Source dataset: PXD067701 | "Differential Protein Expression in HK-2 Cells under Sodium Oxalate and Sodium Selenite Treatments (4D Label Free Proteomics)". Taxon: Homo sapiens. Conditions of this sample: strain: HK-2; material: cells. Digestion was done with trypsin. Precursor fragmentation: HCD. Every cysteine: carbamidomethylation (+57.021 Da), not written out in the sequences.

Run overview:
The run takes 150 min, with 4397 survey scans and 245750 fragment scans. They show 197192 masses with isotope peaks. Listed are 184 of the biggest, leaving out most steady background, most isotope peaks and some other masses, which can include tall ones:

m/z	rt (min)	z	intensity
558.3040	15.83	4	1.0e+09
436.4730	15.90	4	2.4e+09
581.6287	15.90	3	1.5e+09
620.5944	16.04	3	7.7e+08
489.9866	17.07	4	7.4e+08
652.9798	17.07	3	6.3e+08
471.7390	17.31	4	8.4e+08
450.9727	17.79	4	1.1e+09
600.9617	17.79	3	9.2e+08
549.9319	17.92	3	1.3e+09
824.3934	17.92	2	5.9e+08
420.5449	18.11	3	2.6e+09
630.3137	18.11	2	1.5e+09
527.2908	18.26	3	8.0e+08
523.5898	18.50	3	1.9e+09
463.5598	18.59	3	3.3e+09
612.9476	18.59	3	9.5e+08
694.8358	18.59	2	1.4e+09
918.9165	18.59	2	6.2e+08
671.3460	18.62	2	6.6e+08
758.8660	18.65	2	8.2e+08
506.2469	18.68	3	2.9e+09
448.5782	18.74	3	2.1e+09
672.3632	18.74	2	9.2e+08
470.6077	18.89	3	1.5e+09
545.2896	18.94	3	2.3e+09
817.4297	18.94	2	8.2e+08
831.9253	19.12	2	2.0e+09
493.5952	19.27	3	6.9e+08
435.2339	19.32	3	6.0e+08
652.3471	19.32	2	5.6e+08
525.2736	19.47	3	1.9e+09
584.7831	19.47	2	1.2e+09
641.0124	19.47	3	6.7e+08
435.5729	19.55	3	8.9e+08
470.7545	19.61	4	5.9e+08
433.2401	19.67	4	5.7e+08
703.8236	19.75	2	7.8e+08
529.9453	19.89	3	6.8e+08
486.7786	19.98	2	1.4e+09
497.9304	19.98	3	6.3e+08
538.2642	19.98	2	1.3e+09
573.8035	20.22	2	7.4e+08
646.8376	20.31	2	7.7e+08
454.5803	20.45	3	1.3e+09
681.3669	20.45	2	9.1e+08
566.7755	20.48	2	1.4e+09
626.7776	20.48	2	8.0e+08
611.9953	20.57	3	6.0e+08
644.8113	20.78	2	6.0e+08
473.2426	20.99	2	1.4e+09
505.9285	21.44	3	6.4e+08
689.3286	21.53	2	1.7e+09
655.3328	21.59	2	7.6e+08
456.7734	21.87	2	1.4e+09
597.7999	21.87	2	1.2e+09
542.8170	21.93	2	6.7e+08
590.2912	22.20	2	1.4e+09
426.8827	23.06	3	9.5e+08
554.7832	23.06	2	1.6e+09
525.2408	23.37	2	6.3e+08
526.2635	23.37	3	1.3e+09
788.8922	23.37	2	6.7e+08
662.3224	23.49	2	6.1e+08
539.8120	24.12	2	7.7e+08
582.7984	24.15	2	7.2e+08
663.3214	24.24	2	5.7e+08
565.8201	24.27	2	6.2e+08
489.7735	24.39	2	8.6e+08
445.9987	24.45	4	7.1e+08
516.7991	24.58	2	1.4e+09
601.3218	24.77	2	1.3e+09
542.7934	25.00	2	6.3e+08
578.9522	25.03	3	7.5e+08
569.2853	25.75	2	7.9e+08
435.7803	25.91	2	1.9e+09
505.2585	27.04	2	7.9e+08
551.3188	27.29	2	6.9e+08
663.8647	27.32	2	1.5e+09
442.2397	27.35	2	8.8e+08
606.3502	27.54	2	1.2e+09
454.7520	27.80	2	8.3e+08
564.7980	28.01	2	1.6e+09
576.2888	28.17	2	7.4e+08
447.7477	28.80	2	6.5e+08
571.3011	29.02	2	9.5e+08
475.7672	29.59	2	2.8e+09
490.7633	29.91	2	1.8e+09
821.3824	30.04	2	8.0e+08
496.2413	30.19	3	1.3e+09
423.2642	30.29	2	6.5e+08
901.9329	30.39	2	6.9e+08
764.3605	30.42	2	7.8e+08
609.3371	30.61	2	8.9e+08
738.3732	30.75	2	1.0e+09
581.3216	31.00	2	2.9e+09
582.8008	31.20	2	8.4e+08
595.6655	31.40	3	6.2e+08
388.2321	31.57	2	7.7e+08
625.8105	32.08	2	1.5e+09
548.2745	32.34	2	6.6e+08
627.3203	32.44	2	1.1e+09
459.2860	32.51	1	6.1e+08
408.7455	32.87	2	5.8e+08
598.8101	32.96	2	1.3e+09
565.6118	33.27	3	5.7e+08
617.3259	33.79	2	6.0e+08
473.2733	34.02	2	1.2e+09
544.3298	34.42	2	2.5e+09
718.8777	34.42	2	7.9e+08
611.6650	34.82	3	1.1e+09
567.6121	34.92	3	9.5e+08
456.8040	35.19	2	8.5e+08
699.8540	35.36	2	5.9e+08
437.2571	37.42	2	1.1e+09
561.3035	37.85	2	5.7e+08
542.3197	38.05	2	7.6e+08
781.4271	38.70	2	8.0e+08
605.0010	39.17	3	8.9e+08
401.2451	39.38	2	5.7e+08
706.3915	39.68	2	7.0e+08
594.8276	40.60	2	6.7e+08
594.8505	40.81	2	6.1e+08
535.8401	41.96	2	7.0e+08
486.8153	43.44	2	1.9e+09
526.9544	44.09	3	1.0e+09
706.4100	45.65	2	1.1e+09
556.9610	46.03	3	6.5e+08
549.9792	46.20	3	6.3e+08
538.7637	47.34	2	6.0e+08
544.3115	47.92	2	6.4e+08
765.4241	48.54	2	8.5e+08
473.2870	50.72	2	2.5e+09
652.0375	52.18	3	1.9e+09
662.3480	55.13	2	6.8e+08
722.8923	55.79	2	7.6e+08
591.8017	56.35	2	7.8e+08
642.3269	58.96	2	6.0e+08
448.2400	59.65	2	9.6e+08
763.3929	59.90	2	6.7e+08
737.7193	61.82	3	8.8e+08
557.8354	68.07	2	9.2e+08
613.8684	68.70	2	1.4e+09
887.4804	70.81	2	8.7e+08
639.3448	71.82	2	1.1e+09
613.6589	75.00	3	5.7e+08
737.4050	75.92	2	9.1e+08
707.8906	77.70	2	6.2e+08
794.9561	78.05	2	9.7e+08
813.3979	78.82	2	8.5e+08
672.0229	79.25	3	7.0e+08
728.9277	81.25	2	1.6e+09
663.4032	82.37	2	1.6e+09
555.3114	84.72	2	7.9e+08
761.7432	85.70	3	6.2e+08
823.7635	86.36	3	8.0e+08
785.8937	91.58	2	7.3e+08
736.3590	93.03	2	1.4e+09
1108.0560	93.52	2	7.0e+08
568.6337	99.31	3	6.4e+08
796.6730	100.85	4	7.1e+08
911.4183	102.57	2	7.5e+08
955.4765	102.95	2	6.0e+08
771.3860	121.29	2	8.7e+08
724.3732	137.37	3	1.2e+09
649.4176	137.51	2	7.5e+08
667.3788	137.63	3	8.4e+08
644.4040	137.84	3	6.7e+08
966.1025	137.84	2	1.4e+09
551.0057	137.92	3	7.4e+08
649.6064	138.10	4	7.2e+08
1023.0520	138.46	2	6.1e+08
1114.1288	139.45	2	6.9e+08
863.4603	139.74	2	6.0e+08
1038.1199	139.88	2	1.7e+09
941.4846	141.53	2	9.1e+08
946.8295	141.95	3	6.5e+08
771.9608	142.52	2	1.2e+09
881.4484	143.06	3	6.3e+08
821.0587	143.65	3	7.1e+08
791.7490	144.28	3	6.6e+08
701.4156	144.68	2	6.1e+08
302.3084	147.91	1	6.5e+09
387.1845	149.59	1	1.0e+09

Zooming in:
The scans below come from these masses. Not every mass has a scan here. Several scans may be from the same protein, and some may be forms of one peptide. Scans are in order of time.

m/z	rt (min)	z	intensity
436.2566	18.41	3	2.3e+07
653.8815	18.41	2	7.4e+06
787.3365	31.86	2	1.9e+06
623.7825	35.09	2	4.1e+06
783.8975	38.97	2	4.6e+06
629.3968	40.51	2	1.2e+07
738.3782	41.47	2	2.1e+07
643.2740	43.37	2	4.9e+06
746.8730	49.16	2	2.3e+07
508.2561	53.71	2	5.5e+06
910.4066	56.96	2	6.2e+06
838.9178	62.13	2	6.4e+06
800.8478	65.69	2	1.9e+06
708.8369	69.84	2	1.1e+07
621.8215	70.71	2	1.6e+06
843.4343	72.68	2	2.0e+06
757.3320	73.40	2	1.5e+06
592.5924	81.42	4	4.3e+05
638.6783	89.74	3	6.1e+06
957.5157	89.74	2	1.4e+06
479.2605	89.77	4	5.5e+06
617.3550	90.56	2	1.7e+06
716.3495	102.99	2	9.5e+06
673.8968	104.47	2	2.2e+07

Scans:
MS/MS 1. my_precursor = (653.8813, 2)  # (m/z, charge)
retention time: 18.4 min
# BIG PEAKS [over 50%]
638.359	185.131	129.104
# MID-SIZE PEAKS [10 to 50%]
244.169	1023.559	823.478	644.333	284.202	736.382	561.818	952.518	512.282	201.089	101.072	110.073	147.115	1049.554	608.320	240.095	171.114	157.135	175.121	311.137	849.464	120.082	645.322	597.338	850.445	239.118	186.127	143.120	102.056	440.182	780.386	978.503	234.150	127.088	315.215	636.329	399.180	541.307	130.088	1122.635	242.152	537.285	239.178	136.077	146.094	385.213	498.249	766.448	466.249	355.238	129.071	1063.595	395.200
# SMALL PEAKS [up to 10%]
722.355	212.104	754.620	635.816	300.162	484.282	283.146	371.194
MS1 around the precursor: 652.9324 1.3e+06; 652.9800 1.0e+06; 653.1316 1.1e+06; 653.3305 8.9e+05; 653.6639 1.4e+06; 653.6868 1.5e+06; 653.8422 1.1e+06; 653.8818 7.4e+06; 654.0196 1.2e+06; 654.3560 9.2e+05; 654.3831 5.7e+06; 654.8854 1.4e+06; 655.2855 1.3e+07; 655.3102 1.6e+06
Fragment assignments: 147.115 y1, 244.169 y2, 638.359 y6, 823.478 y8, 952.518 y9, 1023.559 y10, 512.282 y10^2+, 1122.635 y11, 561.818 y11^2+, 597.338 y12^2+, 185.131 b2, 284.202 b3, 355.238 b4, 484.282 b5, 541.307 b6, 766.448 b8, 1063.595 b11, 129.104 y1-18, 130.088 y1-17, 157.135 a2, 143.120 internal-AV-28, 171.114 internal-AV, 186.127 internal-GK, 201.089 internal-AE, 242.152 internal-AVA, 371.194 internal-AVAE, 395.200 internal-PPEA, 102.056 imm(E)
Peptide call: LAVAEGKPPEAPK, probability 99%

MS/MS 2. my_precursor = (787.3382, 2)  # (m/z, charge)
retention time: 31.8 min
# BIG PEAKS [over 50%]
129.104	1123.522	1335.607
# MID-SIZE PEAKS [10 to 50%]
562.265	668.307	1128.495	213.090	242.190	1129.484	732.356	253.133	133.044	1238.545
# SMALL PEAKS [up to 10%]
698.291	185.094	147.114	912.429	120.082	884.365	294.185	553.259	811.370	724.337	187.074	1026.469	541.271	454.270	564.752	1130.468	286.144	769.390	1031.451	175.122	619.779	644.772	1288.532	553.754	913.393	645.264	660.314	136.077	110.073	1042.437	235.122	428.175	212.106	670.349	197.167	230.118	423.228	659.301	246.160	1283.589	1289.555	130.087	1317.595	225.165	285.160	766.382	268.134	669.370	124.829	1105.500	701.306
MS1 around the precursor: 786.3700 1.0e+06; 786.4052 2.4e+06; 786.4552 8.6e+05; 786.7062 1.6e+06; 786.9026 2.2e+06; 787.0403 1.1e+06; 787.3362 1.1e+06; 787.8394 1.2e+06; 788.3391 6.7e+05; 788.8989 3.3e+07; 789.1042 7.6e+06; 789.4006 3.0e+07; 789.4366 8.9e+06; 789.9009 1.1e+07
Fragment assignments: 175.122 y1, 246.160 y2, 724.337 y6, 884.365 y7, 1128.495 y9, 564.752 y9^2+, 1288.532 y10, 644.772 y10^2+, 187.074 b2, 286.144 b3, 268.134 b3-18, 120.082 imm(F), 133.044 imm(C(cam)), 136.077 imm(Y)
Peptide call: EGVCPFCGYEEAR, probability 85%

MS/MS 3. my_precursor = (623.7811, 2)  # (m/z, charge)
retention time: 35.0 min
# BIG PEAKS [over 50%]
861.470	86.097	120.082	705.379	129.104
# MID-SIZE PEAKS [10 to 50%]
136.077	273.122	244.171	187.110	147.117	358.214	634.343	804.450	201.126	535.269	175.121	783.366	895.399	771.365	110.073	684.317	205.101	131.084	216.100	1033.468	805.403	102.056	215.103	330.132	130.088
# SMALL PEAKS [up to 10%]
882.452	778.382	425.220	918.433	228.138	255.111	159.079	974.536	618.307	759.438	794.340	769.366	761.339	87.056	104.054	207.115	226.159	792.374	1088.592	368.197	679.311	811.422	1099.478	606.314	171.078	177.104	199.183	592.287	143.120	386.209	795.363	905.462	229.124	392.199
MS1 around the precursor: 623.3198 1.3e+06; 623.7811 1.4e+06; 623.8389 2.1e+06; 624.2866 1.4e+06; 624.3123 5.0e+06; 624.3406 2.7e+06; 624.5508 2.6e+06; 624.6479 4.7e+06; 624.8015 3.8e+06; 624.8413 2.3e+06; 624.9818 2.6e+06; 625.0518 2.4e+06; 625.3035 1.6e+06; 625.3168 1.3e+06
Fragment assignments: 147.117 y1, 592.287 y5, 679.311 y6, 794.340 y7, 895.399 y8, 1099.478 y10, 205.101 b2, 129.104 y1-18, 130.088 y1-17, 187.110 y2-17, 177.104 a2, 86.097 imm(L/I), 120.082 imm(F)
Peptide call: FGFTDSDCIGK, probability 90%

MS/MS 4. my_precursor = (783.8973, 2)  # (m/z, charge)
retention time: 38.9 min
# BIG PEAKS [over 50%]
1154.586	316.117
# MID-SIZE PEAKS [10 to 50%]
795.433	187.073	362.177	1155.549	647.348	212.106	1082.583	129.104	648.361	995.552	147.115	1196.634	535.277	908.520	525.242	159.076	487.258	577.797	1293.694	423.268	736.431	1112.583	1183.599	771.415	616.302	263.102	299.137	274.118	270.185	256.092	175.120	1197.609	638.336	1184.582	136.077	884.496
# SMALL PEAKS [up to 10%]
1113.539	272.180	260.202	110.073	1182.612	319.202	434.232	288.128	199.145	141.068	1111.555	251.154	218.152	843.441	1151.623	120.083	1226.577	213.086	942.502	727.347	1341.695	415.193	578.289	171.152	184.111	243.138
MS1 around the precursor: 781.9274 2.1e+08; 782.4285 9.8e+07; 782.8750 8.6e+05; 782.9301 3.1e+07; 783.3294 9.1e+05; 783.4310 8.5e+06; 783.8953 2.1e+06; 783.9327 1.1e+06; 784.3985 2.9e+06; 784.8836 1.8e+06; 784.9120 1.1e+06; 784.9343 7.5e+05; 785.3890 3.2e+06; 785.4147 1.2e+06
Fragment assignments: 147.115 y1, 218.152 y2, 319.202 y3, 434.232 y4, 535.277 y5, 648.361 y6, 795.433 y7, 908.520 y8, 995.552 y9, 1082.583 y10, 1196.634 y11, 1293.694 y12, 647.348 y12^2+, 159.076 b2, 129.104 y1-18, 638.336 y12-18^2+, 141.068 b2-18, 256.092 b3-18, 299.137 internal-PNS, 120.083 imm(F)
Peptide call: ASDPNSSIFLTDTAK, probability 99%

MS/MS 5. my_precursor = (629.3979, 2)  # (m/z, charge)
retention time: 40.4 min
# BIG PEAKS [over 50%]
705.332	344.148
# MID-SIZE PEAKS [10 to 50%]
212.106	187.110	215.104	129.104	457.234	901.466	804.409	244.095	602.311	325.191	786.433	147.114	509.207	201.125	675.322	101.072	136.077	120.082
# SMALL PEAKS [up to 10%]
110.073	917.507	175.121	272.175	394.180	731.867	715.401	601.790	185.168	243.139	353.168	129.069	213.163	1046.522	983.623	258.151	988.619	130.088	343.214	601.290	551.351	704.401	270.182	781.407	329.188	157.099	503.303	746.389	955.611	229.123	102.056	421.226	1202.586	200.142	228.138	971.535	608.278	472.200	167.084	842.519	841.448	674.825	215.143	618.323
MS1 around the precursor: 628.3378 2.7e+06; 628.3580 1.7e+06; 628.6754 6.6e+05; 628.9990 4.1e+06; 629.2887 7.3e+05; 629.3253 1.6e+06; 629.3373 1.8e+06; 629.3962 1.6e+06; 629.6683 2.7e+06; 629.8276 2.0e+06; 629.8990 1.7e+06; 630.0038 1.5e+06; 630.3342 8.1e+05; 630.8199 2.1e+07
Fragment assignments: 147.114 y1, 988.619 y8, 551.351 y9^2+, 157.099 b2, 270.182 b3, 983.623 b9, 130.088 y1-17, 258.151 y2-17, 129.104 a2, 101.072 imm(Q), 136.077 imm(Y)
Peptide call: GVLALRPYLQK, probability 55%

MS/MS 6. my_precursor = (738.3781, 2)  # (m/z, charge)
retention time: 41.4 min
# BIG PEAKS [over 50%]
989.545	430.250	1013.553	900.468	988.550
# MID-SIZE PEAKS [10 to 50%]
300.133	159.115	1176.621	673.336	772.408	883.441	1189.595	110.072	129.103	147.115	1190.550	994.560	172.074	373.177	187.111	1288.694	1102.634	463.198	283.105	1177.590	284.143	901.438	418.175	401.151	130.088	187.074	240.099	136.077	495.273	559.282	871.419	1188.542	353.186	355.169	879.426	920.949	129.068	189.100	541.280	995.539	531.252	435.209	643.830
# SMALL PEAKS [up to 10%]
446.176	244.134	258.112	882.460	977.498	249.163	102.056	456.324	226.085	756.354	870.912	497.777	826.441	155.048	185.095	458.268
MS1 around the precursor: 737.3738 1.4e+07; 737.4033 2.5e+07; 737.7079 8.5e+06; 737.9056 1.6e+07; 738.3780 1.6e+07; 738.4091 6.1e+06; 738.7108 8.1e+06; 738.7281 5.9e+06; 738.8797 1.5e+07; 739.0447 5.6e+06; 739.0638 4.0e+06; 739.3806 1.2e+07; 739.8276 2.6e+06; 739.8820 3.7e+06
Fragment assignments: 147.115 y1, 430.250 y3, 673.336 y5, 772.408 y6, 900.468 y7, 1013.553 y8, 1176.621 y9, 172.074 b2, 300.133 b3, 463.198 b4, 129.103 y1-18, 130.088 y1-17, 541.280 y4-18, 882.460 y7-18, 883.441 y7-17, 995.539 y8-18, 155.048 b2-17, 283.105 b3-17, 446.176 b4-17, 284.143 internal-PW, 102.056 imm(E), 136.077 imm(Y)
Peptide call: GNQYIQVNEPWK, probability 99%

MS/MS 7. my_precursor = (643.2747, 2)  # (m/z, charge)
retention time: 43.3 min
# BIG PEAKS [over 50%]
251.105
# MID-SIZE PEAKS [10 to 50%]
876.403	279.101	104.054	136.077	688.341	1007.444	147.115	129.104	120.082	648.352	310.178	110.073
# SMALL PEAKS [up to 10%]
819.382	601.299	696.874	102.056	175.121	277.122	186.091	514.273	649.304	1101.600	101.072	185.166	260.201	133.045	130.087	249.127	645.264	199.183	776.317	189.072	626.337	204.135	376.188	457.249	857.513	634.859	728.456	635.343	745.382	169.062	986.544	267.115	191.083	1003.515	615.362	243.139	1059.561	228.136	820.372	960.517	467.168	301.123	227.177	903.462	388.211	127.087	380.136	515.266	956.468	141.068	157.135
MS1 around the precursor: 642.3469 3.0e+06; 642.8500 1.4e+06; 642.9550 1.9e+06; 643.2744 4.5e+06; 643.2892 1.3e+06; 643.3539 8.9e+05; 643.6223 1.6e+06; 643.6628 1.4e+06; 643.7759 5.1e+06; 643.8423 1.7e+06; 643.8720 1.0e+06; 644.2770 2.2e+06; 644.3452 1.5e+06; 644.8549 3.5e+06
Fragment assignments: 147.115 y1, 310.178 y2, 457.249 y3, 514.273 y4, 601.299 y5, 688.341 y6, 819.382 y7, 876.403 y8, 1007.444 y9, 279.101 b2, 467.168 b4, 129.104 y1-18, 130.087 y1-17, 251.105 a2, 189.072 internal-MG, 104.054 imm(M), 120.082 imm(F), 136.077 imm(Y)
Peptide call: DYMGMSSGFYK, probability 99%

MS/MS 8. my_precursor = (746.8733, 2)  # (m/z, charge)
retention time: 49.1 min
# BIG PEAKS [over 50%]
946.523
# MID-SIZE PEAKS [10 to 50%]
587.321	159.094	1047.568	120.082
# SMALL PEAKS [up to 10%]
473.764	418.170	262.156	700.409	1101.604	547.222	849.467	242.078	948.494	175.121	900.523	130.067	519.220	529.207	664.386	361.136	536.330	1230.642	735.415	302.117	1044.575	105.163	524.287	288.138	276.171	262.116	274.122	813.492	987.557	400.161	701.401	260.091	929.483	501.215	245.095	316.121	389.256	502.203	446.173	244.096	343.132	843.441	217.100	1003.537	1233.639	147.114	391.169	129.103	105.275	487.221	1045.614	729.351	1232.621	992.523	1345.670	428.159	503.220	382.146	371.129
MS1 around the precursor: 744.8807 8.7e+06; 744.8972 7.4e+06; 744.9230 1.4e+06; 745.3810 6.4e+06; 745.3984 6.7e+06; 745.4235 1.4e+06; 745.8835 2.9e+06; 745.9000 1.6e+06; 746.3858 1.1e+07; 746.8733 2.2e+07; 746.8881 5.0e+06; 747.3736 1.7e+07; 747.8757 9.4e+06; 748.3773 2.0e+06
Fragment assignments: 175.121 y1, 276.171 y2, 389.256 y3, 536.330 y4, 664.386 y5, 849.467 y7, 946.523 y8, 473.764 y8^2+, 1047.568 y9, 524.287 y9^2+, 260.091 b3, 446.173 b4, 547.222 b5, 242.078 b3-18, 428.159 b4-18, 529.207 b5-18, 274.122 internal-DW-28, 288.138 internal-WT, 302.117 internal-DW, 120.082 imm(F), 159.094 imm(W)
Peptide call: GSDWTPNAQFITR, probability 99%

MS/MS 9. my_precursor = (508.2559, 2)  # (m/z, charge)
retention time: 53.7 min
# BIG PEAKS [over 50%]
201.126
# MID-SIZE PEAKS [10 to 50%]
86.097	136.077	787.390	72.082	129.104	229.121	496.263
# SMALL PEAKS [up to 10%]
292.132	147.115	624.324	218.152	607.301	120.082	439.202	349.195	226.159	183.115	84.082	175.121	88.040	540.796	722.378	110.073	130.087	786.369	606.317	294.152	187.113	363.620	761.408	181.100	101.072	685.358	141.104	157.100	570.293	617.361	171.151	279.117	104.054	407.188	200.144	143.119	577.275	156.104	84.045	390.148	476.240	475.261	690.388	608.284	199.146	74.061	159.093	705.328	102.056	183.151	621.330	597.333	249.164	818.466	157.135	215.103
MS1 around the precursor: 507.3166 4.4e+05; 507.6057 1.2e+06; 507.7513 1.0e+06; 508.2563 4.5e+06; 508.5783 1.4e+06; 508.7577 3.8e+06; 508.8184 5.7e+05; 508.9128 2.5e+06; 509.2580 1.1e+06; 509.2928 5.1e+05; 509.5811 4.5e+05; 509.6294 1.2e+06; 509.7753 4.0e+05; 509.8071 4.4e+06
Fragment assignments: 147.115 y1, 218.152 y2, 349.195 y3, 496.263 y4, 624.324 y5, 787.390 y6, 229.121 b2, 129.104 y1-18, 130.087 y1-17, 200.144 y2-18, 607.301 y5-17, 88.040 a1, 201.126 a2, 279.117 internal-FM, 292.132 internal-YQ, 439.202 internal-YQF, 84.045 imm(Q-17), 84.082 imm(K-17), 86.097 imm(L/I), 101.072 imm(Q), 104.054 imm(M), 120.082 imm(F), 136.077 imm(Y)
Peptide call: DLYQFMAK, probability 99%

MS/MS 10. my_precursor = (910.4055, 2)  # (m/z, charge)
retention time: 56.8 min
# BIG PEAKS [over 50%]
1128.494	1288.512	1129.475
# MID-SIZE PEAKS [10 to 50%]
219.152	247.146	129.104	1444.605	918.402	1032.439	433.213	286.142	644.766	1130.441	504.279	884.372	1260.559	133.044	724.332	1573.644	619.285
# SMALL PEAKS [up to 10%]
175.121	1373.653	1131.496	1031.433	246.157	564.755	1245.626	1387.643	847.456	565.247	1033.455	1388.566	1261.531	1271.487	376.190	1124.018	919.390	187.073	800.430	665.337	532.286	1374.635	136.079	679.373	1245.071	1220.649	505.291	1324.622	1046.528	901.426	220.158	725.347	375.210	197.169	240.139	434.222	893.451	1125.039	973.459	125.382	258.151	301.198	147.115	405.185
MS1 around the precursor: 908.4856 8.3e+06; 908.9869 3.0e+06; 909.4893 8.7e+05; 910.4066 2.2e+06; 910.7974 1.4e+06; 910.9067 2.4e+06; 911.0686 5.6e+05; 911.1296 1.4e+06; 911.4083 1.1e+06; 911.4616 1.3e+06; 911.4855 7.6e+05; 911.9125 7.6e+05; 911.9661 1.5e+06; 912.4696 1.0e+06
Relative to scan 2, the neutral mass is about 246.13 Da heavier. Shared peaks include that scan's y1, y2, y6, y7, y9, y9^2+, y10 and y10^2+. Shifted by that mass: that scan's b2 to 433.213 (b4 here), b3 to 532.286 (b5 here).
Fragment assignments: 175.121 y1, 246.157 y2, 375.210 y3, 724.332 y6, 884.372 y7, 1031.433 y8, 1128.494 y9, 564.755 y9^2+, 1288.512 y10, 644.766 y10^2+, 1444.605 y12, 1573.644 y13, 247.146 b2, 376.190 b3, 433.213 b4, 532.286 b5, 1271.487 y10-17, 219.152 a2, 187.073 internal-EG, 286.142 internal-VEG, 133.044 imm(C(cam)), 136.079 imm(Y)
Peptide call: FVEGVCPFCGYEEAR, probability 99%

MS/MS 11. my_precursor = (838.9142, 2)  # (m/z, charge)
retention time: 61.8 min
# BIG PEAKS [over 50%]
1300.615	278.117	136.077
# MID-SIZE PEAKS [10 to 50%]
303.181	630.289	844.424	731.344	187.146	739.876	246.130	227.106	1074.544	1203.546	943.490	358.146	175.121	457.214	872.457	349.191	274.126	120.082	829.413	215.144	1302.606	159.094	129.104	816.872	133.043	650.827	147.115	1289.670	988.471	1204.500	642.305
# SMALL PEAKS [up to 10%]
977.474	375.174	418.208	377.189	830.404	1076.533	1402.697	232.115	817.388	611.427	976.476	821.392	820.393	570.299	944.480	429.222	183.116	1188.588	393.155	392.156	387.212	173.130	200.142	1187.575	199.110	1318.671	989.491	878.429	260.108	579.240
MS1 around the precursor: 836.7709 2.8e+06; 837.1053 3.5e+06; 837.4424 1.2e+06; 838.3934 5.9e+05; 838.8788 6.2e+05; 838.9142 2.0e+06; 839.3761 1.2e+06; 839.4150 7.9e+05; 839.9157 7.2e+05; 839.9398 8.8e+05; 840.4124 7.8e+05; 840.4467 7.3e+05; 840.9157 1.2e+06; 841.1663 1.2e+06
Fragment assignments: 175.121 y1, 303.181 y2, 418.208 y3, 630.289 y5, 731.344 y6, 844.424 y7, 943.490 y8, 1074.544 y9, 1300.615 y11, 650.827 y11^2+, 278.117 b3, 377.189 b4, 642.305 y11-17^2+, 260.108 b3-18, 349.191 a4, 830.404 precursor-17^2+, 199.110 internal-TP, 227.106 internal-PE, 358.146 internal-PEM, 457.214 internal-VPEM, 570.299 internal-PEMVL, 136.077 imm(Y)
Peptide call: GGYVPEMVLTPDDQR, probability 99%

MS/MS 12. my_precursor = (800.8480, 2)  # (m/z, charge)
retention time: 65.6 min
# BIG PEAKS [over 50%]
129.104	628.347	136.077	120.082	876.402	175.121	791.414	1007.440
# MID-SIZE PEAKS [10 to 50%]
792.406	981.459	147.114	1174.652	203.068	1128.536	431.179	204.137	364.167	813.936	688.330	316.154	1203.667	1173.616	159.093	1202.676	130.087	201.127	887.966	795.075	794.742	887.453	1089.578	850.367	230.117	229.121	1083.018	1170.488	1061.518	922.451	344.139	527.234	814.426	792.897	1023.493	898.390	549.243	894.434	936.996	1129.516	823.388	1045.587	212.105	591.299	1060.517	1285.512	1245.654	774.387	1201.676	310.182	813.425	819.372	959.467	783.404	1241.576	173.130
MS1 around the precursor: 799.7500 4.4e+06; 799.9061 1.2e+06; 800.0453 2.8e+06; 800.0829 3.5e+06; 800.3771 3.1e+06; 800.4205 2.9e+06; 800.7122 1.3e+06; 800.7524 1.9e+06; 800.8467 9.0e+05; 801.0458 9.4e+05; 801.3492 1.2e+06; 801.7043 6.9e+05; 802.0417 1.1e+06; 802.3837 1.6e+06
Compared with scan 7, the neutral mass is about 315.15 Da heavier. The peaks in common include that scan's y1, y2, y6, y7, y8 and y9.
Fragment assignments: 147.114 y1, 310.182 y2, 688.330 y6, 819.372 y7, 876.402 y8, 1007.440 y9, 1170.488 y10, 1285.512 y11, 203.068 b2, 316.154 b3, 431.179 b4, 129.104 y1-18, 130.087 y1-17, 120.082 imm(F), 136.077 imm(Y)
Peptide call: SDLDYMGMSSGFYK, probability 99%

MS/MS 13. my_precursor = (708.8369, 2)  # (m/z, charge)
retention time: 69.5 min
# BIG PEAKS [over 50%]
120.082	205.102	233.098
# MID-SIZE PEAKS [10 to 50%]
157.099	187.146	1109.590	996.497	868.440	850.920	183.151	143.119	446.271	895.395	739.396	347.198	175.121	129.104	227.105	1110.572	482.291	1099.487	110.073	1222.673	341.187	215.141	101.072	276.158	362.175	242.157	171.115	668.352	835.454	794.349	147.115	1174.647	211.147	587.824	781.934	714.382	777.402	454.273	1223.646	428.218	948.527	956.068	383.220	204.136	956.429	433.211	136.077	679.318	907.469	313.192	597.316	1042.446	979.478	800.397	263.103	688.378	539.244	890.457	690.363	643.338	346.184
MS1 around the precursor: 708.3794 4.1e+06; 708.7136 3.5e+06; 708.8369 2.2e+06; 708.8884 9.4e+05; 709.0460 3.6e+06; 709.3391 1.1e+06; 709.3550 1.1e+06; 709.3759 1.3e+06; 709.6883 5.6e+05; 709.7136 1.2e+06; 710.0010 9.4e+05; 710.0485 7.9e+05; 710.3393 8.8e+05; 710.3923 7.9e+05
Relative to scan 3, this peptide measures about 170.11 Da heavier. Shared peaks include scan 3's y1, y6, y7, y8 and y10.
Fragment assignments: 147.115 y1, 204.136 y2, 679.318 y6, 794.349 y7, 895.395 y8, 1099.487 y10, 171.115 b2, 129.104 y1-18, 143.119 a2, 120.082 imm(F)
Peptide call: GIFGFTDSDCIGK, probability 99%

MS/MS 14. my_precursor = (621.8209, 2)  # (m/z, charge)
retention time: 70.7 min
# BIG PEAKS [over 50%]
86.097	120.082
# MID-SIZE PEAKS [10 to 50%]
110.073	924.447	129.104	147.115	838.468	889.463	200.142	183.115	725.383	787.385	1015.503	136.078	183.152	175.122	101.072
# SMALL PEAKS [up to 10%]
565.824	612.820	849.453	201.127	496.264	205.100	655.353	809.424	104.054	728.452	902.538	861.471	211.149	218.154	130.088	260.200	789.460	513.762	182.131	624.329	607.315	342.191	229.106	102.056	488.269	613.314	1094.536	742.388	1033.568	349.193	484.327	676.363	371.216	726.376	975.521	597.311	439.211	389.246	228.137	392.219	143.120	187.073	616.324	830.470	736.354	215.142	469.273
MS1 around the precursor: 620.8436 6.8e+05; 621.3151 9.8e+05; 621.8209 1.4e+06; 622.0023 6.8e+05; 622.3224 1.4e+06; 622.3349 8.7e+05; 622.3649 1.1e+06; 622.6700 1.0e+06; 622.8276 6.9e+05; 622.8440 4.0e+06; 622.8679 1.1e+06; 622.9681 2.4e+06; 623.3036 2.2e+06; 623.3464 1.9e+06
Against scan 9, this peptide measures about 227.13 Da heavier. The peaks in common include that scan's y1, y2, y3, y4, y5 and y6.
Fragment assignments: 147.115 y1, 218.154 y2, 349.193 y3, 496.264 y4, 624.329 y5, 787.385 y6, 1015.503 y8, 228.137 b2, 129.104 y1-18, 130.088 y1-17, 201.127 y2-17, 101.072 a1, 200.142 a2, 612.820 precursor-18^2+, 613.314 precursor-17^2+, 86.097 imm(L/I), 104.054 imm(M), 120.082 imm(F), 136.078 imm(Y)
Peptide call: QVDLYQFMAK, probability 99%

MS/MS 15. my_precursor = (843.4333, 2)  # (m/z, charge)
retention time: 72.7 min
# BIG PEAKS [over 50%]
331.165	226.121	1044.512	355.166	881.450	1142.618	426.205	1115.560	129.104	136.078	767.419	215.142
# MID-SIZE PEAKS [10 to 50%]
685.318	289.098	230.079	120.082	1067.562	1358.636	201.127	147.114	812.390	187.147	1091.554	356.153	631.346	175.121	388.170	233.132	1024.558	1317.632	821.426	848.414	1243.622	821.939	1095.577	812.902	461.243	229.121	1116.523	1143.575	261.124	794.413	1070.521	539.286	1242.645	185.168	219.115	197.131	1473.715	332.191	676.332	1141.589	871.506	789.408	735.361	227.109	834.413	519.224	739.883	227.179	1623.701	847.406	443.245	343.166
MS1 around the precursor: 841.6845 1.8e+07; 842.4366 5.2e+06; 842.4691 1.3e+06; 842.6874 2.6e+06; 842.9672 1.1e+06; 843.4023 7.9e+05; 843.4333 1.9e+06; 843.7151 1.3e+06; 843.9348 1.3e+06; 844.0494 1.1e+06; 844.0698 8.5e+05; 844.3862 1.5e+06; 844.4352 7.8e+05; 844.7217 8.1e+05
Fragment assignments: 147.114 y1, 332.191 y3, 461.243 y4, 631.346 y6, 794.413 y7, 881.450 y8, 1044.512 y9, 1115.560 y10, 1243.622 y11, 1358.636 y12, 215.142 b2, 129.104 y1-18, 201.127 y2-17, 197.131 b2-18, 187.147 a2, 834.413 precursor-18^2+, 343.166 internal-VEN, 136.078 imm(Y)
Peptide call: LTLDQAYSYAVENAK, probability 99%

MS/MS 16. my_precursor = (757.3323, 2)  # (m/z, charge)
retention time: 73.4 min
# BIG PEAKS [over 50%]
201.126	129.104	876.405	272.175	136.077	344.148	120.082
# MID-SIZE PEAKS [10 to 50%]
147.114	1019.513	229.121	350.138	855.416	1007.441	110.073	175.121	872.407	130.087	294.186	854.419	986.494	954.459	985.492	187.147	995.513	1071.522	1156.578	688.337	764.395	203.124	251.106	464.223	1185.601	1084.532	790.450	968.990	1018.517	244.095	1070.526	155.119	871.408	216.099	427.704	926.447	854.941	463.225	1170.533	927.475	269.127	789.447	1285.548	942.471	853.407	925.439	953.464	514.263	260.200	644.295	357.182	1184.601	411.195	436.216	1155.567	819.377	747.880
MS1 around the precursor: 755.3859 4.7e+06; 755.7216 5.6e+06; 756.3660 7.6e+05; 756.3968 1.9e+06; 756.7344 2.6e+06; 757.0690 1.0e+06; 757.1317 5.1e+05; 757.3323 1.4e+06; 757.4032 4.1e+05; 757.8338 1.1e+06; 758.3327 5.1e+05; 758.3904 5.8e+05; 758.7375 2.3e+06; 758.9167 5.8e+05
Against scan 12, the neutral mass is about 87.03 Da lighter. Recurring here: that scan's y1, y6, y7, y8 and y9. Moved by the same mass: scan 12's b3 to 229.121 (b2 here), b4 to 344.148 (b3 here).
Fragment assignments: 147.114 y1, 514.263 y4, 688.337 y6, 819.377 y7, 876.405 y8, 1007.441 y9, 1285.548 y11, 229.121 b2, 344.148 b3, 129.104 y1-18, 130.087 y1-17, 201.126 a2, 120.082 imm(F), 136.077 imm(Y)
Peptide call: DLDYMGMSSGFYK, probability 99%

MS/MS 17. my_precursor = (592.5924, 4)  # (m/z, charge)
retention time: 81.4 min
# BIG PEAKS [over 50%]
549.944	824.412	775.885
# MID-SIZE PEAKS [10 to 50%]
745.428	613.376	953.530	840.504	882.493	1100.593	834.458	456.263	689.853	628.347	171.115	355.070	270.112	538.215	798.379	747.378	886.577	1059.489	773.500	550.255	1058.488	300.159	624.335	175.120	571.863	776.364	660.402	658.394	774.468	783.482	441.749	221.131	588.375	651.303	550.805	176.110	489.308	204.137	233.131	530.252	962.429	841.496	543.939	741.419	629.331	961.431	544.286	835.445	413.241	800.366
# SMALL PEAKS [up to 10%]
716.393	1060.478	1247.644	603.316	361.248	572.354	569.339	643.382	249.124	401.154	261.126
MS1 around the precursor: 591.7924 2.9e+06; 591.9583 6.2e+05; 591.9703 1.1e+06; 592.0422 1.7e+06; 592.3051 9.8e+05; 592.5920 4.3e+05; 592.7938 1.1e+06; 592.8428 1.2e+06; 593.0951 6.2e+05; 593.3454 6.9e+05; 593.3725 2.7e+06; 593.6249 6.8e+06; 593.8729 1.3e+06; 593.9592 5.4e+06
Fragment assignments: 175.120 y1, 628.347 y6, 840.504 y8, 171.115 b2, 300.159 b3
Peptide call: GLESLPPLRPQQNPVLPVAGER, probability 90%

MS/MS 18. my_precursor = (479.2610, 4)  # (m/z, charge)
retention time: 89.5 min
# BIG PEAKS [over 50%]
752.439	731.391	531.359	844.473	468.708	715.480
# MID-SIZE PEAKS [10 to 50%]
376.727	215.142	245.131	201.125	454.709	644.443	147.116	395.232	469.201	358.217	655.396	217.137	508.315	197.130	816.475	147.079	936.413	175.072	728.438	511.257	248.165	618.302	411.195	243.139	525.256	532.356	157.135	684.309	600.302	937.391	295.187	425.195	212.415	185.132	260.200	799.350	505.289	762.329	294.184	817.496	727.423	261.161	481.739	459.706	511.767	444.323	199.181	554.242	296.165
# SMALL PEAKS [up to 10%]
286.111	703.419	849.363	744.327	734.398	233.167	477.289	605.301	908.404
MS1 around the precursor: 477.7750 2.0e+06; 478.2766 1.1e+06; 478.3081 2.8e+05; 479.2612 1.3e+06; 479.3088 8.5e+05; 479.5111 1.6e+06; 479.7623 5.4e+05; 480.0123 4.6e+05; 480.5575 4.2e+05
Fragment assignments: 147.116 y1, 248.165 y2, 395.232 y3, 508.315 y4, 655.396 y5, 752.439 y6, 376.727 y6^2+, 175.072 b2, 799.350 b8, 936.413 b9, 468.708 b9^2+, 525.256 b10^2+, 286.111 b3-18, 459.706 b9-18^2+, 147.079 a2, 358.217 internal-IPF, 505.289 internal-PFIF
Peptide call: SSEAMHVGHLIPFIFTK, probability 99%

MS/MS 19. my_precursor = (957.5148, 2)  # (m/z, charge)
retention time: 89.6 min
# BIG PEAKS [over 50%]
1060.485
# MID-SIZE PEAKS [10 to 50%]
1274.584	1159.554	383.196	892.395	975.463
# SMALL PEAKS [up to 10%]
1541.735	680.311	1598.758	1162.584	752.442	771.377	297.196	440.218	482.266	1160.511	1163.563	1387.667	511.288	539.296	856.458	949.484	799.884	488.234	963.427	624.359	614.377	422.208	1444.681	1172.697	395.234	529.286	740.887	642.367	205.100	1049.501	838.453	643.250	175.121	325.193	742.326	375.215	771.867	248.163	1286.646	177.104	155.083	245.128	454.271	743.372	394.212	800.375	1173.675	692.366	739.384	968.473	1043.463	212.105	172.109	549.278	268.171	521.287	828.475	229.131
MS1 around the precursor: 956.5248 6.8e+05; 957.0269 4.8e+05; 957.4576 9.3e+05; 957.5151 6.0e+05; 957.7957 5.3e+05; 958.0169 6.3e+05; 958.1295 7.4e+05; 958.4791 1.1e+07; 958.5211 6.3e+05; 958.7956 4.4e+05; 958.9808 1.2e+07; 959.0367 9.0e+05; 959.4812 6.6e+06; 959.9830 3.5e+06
Same neutral mass as scan 18, at another charge and at about the same time. Recurring here: that scan's y2, y3 and y6.
Fragment assignments: 248.163 y2, 395.234 y3, 752.442 y6, 1172.697 y10, 742.326 b7, 1049.501 b10, 1162.584 b11
Peptide call: SSEAMHVGHLIPFIFTK, probability 75%

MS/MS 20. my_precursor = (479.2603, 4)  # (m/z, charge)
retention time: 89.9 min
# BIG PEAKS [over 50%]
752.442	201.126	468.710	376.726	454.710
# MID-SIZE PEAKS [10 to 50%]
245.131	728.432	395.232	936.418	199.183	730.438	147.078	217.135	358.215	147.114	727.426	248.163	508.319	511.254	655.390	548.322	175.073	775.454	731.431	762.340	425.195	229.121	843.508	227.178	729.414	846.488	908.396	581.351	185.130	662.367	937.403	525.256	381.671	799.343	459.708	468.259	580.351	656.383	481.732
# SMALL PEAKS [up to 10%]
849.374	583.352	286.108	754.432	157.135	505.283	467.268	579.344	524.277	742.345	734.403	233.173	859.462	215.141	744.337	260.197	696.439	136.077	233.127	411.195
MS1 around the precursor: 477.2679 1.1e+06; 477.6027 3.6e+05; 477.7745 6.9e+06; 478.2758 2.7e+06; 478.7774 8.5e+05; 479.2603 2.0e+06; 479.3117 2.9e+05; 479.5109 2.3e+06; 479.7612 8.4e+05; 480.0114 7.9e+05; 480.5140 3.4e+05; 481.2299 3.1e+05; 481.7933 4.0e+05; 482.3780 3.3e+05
The same precursor as scan 18 and at about the same time. The peaks in common include that scan's b10^2+, y1, y2, y3, y4, y5, y6 and y6^2+.
Fragment assignments: 147.114 y1, 248.163 y2, 395.232 y3, 508.319 y4, 655.390 y5, 752.442 y6, 376.726 y6^2+, 175.073 b2, 799.343 b8, 936.418 b9, 468.710 b9^2+, 525.256 b10^2+, 286.108 b3-18, 459.708 b9-18^2+, 147.078 a2, 358.215 internal-IPF, 505.283 internal-PFIF
Peptide call: SSEAMHVGHLIPFIFTK, probability 99%

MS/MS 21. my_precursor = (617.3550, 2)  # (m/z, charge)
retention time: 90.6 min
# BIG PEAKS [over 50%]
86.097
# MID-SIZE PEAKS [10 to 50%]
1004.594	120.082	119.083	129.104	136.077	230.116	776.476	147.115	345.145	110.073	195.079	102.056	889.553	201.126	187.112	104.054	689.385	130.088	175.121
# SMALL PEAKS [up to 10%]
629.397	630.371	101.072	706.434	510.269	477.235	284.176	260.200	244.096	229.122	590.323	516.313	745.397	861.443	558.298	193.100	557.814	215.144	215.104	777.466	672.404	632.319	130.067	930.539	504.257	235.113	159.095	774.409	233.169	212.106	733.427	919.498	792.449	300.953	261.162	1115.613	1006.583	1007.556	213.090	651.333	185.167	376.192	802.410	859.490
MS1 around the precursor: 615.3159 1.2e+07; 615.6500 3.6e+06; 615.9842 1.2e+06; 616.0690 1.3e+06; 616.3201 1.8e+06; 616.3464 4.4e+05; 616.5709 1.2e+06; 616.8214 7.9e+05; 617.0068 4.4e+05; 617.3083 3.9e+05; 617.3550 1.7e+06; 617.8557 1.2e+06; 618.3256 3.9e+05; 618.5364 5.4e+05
Fragment assignments: 147.115 y1, 260.200 y2, 629.397 y5, 776.476 y6, 889.553 y7, 1004.594 y8, 230.116 b2, 345.145 b3, 129.104 y1-18, 130.088 y1-17, 1115.613 y9-17, 212.106 b2-18, 213.090 b2-17, 201.126 internal-DI-28, 229.122 internal-DI, 233.169 internal-IF-28, 244.096 internal-QD, 261.162 internal-IF, 376.192 internal-DIF, 86.097 imm(L/I), 101.072 imm(Q), 120.082 imm(F)
Peptide call: TQDIFQQLLK, probability 99%

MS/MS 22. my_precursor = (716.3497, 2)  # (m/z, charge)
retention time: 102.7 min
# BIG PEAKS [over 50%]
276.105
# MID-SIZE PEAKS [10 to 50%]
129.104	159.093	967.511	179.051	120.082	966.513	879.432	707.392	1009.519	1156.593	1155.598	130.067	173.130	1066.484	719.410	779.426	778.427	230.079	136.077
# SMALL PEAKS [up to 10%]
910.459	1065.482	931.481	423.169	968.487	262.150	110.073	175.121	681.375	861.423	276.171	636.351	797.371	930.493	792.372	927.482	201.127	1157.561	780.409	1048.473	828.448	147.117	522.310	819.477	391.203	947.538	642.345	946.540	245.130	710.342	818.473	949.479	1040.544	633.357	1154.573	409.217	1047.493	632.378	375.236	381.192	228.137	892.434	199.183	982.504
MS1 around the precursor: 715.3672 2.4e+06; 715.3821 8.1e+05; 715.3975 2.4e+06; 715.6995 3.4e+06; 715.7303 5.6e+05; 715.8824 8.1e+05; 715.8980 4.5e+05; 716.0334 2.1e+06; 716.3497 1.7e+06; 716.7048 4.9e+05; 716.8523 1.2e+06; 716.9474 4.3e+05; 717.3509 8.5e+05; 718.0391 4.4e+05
Fragment assignments: 179.051 y1, 276.105 y2, 423.169 y3, 230.079 b2, 710.342 b6, 797.371 b7, 910.459 b8, 1009.519 b9, 1156.593 b10, 892.434 b8-18, 110.073 imm(H), 120.082 imm(F)
Peptide call: DNVPFHSLVFPC, probability 99%

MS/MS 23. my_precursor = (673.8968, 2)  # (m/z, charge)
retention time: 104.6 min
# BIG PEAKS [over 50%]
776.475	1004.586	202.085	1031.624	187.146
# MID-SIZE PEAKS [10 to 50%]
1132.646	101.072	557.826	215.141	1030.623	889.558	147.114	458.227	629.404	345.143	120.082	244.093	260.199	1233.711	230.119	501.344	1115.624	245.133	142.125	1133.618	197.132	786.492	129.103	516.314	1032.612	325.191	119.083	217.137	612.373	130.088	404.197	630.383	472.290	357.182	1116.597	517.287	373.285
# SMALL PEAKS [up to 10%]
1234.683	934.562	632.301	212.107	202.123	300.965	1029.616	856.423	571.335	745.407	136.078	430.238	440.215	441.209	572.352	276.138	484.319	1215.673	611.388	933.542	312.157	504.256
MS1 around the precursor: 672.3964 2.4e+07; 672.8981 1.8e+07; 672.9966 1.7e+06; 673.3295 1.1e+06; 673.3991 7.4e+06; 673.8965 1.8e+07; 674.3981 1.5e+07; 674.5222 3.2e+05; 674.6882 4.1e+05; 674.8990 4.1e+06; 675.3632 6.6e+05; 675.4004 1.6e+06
Relative to scan 21, this peptide measures about 113.08 Da heavier. Shared peaks include that scan's y1, y2, y5, y6, y7 and y8. Moved by the same mass: that scan's b3 to 458.227 (b4 here).
Fragment assignments: 147.114 y1, 260.199 y2, 373.285 y3, 501.344 y4, 629.404 y5, 776.475 y6, 889.558 y7, 1004.586 y8, 1132.646 y9, 215.141 b2, 458.227 b4, 129.103 y1-18, 130.088 y1-17, 484.319 y4-17, 612.373 y5-17, 1115.624 y9-17, 557.826 y9-18^2+, 197.132 b2-18, 325.191 b3-18, 440.215 b4-18, 187.146 a2, 244.093 internal-QD, 276.138 internal-FQ, 345.143 internal-TQD, 357.182 internal-QDI, 404.197 internal-FQQ, 101.072 imm(Q), 120.082 imm(F)
Peptide call: ITQDIFQQLLK, probability 99%

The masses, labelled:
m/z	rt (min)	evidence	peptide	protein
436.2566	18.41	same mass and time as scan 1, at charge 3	LAVAEGKPPEAPK	MARS1
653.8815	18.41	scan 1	LAVAEGKPPEAPK	MARS1
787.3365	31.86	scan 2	EGVCPFCGYEEAR	MARS1
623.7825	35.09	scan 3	FGFTDSDCIGK	WARS1
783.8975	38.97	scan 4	ASDPNSSIFLTDTAK	WARS1
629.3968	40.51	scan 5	GVLALRPYLQK (uncertain)	MARS1, if the peptide is right
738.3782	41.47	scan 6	GNQYIQVNEPWK	MARS1
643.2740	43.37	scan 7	DYMGMSSGFYK	WARS1
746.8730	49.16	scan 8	GSDWTPNAQFITR	MARS1
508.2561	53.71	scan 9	DLYQFMAK	MARS1
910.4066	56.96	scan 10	FVEGVCPFCGYEEAR	MARS1
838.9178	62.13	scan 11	GGYVPEMVLTPDDQR	MARS1
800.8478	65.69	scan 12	SDLDYMGMSSGFYK	WARS1
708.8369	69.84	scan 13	GIFGFTDSDCIGK	WARS1
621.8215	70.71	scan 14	QVDLYQFMAK	MARS1
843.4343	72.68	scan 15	LTLDQAYSYAVENAK	WARS1
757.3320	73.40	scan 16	DLDYMGMSSGFYK	WARS1
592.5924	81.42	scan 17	GLESLPPLRPQQNPVLPVAGER	MARS1
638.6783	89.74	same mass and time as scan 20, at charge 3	SSEAMHVGHLIPFIFTK	WARS1
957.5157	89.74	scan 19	SSEAMHVGHLIPFIFTK (uncertain)	WARS1, if the peptide is right
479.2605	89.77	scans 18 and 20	SSEAMHVGHLIPFIFTK	WARS1
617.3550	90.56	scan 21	TQDIFQQLLK	MARS1
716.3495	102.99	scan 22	DNVPFHSLVFPC	MARS1
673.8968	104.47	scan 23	ITQDIFQQLLK	MARS1

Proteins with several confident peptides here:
- Scans 1, 2, 6, 8, 9, 10, 11, 14, 17, 21, 22 and 23: 12 peptides of Methionine--tRNA ligase, cytoplasmic (MARS1, P56192). These scans cover residues 243-264, 365-375, 400-414, 471-483, 545-566, 666-680, 715-726 and 883-895 of its 900 residues. Scan 5 may belong here too.
- Scans 3, 4, 7, 12, 13, 15, 16, 18 and 20: 8 peptides of Tryptophan--tRNA ligase, cytoplasmic (WARS1, P23381). These scans cover residues 165-181, 206-220, 236-249, 265-277 and 352-366 of its 471 residues. Scan 19 may belong here too.